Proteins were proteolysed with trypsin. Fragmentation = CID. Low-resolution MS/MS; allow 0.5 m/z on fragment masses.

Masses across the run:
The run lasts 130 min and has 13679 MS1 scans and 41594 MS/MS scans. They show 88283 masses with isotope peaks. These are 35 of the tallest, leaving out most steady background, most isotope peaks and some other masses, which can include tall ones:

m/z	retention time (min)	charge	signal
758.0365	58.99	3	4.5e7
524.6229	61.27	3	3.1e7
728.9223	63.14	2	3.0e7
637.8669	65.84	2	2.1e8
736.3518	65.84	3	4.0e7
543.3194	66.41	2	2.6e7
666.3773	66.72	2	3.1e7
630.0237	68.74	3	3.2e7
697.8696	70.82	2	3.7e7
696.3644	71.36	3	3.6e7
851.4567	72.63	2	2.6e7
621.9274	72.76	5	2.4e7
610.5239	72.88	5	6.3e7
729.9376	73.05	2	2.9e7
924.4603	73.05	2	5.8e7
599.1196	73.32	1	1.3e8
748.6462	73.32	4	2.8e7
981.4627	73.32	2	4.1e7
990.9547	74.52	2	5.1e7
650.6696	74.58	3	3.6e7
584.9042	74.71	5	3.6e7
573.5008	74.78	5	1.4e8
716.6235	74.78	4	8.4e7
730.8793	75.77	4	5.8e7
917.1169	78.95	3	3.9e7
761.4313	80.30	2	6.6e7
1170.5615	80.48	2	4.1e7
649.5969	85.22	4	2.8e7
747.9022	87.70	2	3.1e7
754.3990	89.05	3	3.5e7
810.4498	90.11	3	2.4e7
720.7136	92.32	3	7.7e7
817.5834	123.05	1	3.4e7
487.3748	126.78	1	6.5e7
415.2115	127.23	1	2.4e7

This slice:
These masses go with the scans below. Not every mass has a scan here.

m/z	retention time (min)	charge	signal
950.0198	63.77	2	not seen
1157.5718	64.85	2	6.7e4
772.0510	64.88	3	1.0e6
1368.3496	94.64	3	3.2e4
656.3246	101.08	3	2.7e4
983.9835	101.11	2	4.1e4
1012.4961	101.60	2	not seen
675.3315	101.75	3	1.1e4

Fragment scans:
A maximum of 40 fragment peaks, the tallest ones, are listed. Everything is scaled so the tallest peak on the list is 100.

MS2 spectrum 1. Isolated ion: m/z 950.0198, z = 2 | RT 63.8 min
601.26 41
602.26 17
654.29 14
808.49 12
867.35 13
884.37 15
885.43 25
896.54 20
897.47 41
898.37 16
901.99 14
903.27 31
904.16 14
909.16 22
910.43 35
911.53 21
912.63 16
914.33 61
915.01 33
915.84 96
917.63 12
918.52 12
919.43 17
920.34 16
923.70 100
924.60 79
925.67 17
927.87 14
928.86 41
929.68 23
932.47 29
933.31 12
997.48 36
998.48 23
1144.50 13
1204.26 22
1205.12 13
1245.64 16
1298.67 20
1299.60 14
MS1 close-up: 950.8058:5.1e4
Peptide matches:
1) (+57.02)-LLGNQATFSPIVTVEPR [30%]
Peak identities:
y5 601.26
y9 997.48
y8 910.43
b8-NH3 885.43
y9 isotope 998.48
y8 isotope 911.53
b12 1298.67
y5 isotope 602.26
y11 1245.64
b8-H2O 884.37
b6 654.29
y10 1144.50
y15++ 808.49

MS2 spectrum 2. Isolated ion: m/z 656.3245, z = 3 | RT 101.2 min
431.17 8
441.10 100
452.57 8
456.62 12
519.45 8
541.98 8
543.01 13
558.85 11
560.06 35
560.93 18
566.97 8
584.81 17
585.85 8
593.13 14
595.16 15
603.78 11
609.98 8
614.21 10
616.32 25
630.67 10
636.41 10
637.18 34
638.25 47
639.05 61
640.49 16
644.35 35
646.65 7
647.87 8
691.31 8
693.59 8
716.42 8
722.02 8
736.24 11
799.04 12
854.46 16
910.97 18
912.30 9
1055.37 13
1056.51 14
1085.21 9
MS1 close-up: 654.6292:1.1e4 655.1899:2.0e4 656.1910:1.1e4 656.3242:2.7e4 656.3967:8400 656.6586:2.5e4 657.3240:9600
Peptide matches:
1) ADNPQC(+57.02)LLGDFVTEFLK [90%]
Peak identities:
y5 637.18
b11++ 616.32
b16++ 910.97
y10++ 584.81
b15++ 854.46
y9 1055.37
b10++ 543.01
b7 799.04
b8++ 456.62
y6 736.24
b8 912.30
b13++ 716.42

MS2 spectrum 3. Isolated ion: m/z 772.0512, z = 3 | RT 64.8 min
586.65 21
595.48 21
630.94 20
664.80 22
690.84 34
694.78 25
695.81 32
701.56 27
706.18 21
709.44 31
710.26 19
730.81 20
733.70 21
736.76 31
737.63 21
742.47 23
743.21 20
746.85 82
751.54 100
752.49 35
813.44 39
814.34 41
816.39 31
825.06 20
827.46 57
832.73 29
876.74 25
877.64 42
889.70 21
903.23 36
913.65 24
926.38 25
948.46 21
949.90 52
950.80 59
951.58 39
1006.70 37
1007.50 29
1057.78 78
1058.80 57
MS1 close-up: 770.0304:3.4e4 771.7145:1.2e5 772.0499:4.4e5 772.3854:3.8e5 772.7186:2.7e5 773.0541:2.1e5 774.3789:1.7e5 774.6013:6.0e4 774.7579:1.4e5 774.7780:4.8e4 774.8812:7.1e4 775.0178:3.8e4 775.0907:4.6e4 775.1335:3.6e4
Peptide matches:
1) SITLFVQEDRAQLYIDC(+57.02)DK [99%]
Peak identities:
b13++ 751.54
y17++ 1057.78
y15++ 950.80
y13++ 827.46
y6 813.44
y7 926.38
b12++ 694.78
b13-H2O++ 742.47
b10++ 595.48
b15++ 889.70
b11++ 630.94
y18+++ or b13-NH3++ 743.21

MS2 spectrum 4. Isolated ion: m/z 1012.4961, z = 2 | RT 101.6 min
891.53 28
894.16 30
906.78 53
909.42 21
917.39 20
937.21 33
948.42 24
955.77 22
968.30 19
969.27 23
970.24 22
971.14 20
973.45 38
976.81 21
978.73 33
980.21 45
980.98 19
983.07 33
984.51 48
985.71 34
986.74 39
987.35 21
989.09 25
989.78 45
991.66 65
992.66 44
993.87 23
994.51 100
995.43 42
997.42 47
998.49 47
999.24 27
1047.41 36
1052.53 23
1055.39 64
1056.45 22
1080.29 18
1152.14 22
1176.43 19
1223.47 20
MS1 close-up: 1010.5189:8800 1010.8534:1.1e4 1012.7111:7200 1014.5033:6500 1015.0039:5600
Peptide matches: unidentified

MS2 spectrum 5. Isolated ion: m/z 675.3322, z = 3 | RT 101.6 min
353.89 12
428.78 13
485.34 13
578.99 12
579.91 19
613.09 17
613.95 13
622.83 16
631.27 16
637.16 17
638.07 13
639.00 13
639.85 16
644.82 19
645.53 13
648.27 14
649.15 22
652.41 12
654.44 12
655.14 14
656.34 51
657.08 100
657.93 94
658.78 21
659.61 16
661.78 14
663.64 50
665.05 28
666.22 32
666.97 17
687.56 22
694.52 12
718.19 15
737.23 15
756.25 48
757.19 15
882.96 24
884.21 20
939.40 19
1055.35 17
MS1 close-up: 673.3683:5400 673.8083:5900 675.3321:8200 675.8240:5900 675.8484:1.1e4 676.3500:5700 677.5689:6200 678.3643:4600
Peptide matches: none found

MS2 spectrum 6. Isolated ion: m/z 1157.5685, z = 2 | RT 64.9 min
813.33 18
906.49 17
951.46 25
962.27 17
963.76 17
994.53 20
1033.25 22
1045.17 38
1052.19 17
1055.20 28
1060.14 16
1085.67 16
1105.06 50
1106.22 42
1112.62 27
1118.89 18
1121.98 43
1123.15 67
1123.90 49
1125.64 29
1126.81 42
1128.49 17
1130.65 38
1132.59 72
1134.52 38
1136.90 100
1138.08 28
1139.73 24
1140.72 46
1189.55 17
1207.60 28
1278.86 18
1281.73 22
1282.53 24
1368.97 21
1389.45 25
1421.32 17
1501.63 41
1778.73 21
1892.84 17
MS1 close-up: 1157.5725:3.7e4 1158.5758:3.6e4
Peptide matches:
1) SITLFVQEDRAQLYIDC(+57.02)DK [60%]
Peak identities:
b13 1501.63
y9 1125.64
b9 1033.25
y10 1281.73
y6 813.33
b10 1189.55
b16 1892.84

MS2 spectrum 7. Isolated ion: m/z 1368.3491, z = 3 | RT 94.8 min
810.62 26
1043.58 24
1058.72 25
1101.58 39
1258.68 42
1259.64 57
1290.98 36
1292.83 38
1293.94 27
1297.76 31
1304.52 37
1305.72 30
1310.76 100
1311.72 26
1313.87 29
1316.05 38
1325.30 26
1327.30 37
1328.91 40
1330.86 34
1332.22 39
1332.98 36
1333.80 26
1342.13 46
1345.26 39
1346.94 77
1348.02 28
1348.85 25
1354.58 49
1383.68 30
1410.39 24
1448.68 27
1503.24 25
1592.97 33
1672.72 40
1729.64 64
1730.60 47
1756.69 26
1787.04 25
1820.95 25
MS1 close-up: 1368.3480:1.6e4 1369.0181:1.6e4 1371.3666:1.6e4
Peptide matches:
1) LSTETINC(+57.02)YQQTC(+57.02)TSLSATDRTETLALLQQVMGVLR isolated at M+1 [50%]
Peak identities:
y30++ 1729.64
y29++ 1672.72
y20++ 1101.58
y24++ 1332.22
b32-H2O++ 1820.95
y9 1043.58

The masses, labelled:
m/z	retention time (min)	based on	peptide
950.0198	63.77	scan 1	(+57.02)-LLGNQATFSPIVTVEPR (only a guess)
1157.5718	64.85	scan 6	SITLFVQEDRAQLYIDC(+57.02)DK (uncertain)
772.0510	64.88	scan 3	SITLFVQEDRAQLYIDC(+57.02)DK
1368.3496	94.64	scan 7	LSTETINC(+57.02)YQQTC(+57.02)TSLSATDRTETLALLQQVMGVLR isolated at M+1 (uncertain)
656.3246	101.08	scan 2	ADNPQC(+57.02)LLGDFVTEFLK
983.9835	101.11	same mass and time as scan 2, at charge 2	ADNPQC(+57.02)LLGDFVTEFLK
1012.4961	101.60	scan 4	unknown
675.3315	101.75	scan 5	unknown